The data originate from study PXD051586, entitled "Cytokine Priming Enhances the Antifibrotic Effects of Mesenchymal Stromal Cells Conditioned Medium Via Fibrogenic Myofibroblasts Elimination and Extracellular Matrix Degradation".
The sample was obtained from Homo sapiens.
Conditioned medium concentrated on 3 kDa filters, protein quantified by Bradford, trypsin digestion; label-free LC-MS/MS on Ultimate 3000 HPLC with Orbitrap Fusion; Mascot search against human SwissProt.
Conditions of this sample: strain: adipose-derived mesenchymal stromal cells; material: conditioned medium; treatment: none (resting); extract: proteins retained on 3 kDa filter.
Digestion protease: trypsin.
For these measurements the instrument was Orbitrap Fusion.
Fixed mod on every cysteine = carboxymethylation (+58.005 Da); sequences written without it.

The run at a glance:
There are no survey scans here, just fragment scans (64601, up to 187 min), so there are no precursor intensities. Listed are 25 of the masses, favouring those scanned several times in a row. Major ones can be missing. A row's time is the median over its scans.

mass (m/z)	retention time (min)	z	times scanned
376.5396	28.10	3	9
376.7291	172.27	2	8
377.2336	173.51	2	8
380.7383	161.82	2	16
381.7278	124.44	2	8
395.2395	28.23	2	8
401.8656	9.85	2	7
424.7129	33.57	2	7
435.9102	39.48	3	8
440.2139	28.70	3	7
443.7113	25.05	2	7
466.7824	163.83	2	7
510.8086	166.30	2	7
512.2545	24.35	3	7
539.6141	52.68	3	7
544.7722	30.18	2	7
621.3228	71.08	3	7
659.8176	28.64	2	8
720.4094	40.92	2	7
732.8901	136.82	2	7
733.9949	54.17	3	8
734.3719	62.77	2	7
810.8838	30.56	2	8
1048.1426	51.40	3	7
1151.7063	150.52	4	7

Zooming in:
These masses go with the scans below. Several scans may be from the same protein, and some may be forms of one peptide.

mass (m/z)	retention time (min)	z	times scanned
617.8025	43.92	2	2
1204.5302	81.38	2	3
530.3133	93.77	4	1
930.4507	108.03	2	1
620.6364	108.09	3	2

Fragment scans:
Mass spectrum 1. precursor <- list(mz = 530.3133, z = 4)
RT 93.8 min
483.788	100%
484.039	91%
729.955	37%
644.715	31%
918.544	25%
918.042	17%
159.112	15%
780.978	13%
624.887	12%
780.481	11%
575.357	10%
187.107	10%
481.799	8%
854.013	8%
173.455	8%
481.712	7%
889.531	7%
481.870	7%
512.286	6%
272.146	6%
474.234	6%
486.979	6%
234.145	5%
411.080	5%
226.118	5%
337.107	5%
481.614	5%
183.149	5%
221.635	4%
Match: VSPGAFTPLVKLERLYLSK (almost certain, 99%)
Fragment annotation:
* 159.112 = a_2
* 187.107 = b_2
* 226.118 = int. PGA
* 234.145 = y_2
* 474.234 = int. PGAFT
* 483.788 = y_17++++
* 484.039 = y_17++++ M+1
* 575.357 = y_9++
* 624.887 = y_10++
* 644.715 = y_17+++
* 729.955 = y_12++
* 780.481 = y_13++
* 780.978 = y_13++ M+1
* 854.013 = y_14++
* 889.531 = y_15++
* 918.042 = y_16++
* 918.544 = y_16++ M+1

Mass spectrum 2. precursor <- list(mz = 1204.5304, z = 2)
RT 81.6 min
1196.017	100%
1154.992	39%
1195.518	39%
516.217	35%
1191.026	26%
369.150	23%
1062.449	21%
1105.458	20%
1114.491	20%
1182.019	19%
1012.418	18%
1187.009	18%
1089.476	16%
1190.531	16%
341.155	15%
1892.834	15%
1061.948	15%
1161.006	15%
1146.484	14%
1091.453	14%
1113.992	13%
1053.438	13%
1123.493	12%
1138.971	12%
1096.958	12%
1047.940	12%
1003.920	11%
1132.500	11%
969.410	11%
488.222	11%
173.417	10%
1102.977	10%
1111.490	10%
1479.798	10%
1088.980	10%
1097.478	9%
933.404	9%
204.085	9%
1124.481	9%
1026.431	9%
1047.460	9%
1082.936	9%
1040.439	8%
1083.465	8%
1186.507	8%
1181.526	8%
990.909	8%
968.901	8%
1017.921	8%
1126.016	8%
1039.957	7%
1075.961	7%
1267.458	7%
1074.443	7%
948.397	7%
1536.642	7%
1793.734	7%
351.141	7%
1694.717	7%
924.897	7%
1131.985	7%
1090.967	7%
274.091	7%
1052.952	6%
Match: unknown

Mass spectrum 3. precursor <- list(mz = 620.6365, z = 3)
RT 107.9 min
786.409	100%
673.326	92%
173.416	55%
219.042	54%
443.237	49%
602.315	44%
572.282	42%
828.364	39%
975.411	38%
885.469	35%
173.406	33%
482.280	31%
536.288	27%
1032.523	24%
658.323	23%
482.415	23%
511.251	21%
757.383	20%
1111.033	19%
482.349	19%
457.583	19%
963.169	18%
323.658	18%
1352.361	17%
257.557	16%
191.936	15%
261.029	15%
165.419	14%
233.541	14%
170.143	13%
Match: CGVPDVAQFVLTEGNPR (highly likely, 90%)
Fragment annotation:
* 219.042 = b_2
* 443.237 = y_4
* 511.251 = int. PDVAQ
* 572.282 = y_5
* 658.323 = int. PDVAQF
* 673.326 = y_6
* 786.409 = y_7
* 828.364 = b_8
* 885.469 = y_8
* 975.411 = b_9

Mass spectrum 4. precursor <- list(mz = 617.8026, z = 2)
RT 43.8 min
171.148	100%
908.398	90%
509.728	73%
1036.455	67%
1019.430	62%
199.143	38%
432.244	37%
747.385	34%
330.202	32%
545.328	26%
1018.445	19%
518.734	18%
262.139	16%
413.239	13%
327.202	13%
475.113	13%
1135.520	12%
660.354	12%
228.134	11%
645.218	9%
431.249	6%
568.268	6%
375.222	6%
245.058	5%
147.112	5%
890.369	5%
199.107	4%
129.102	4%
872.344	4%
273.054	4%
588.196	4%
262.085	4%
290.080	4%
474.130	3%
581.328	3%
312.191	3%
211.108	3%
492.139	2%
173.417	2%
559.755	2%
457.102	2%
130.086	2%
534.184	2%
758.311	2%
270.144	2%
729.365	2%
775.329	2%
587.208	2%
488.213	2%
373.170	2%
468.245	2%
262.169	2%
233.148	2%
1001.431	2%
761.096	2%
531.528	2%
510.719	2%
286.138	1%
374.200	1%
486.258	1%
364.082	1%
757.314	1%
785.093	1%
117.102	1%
Match: VVQCSDLGLDK (almost certain, 99%)
Fragment annotation:
* 129.102 = y_1-H2O
* 130.086 = y_1-NH3
* 147.112 = y_1
* 171.148 = a_2
* 199.143 = b_2
* 228.134 = int. VQ
* 262.085 = int. QC-CO
* 262.139 = y_2
* 286.138 = int. DLG
* 290.080 = int. QC
* 327.202 = b_3
* 364.082 = int. CSD
* 373.170 = int. SDLG
* 374.200 = y_7++
* 375.222 = y_3
* 432.244 = y_4
* 488.213 = b_4
* 492.139 = int. QCSD
* 509.728 = y_9-H2O++
* 518.734 = y_9++
* 545.328 = y_5
* 559.755 = y_10-NH3++
* 568.268 = y_10++
* 660.354 = y_6
* 747.385 = y_7
* 908.398 = y_8
* 1018.445 = y_9-H2O
* 1019.430 = y_9-NH3
* 1036.455 = y_9
* 1135.520 = y_10

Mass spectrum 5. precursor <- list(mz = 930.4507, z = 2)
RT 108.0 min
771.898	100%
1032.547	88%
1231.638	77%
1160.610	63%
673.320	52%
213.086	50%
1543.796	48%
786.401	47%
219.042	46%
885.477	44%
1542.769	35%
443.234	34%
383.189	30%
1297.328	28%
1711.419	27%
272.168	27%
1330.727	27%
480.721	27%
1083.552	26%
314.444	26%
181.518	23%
Same neutral mass as scan 3, at another charge and at about the same time. Shared peaks include scan 3's b_2, y_4, y_6, y_7 and y_8.
Match: CGVPDVAQFVLTEGNPR (almost certain, 99%)
Fragment annotation:
* 213.086 = int. PD
* 219.042 = b_2
* 272.168 = y_2
* 383.189 = int. PDVA
* 443.234 = y_4
* 673.320 = y_6
* 771.898 = y_14++
* 786.401 = y_7
* 885.477 = y_8
* 1032.547 = y_9
* 1160.610 = y_10
* 1231.638 = y_11
* 1330.727 = y_12
* 1542.769 = y_14

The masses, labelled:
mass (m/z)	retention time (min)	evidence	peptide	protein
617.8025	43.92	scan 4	VVQCSDLGLDK	DCN
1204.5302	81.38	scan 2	unassigned	-
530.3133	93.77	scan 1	VSPGAFTPLVKLERLYLSK	DCN
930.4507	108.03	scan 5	CGVPDVAQFVLTEGNPR	MMP1
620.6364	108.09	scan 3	CGVPDVAQFVLTEGNPR	MMP1

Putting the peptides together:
- Scans 1 and 4: 2 peptides of Decorin (DCN, P07585). These scans cover residues 64-74 and 120-138 of its 359 residues.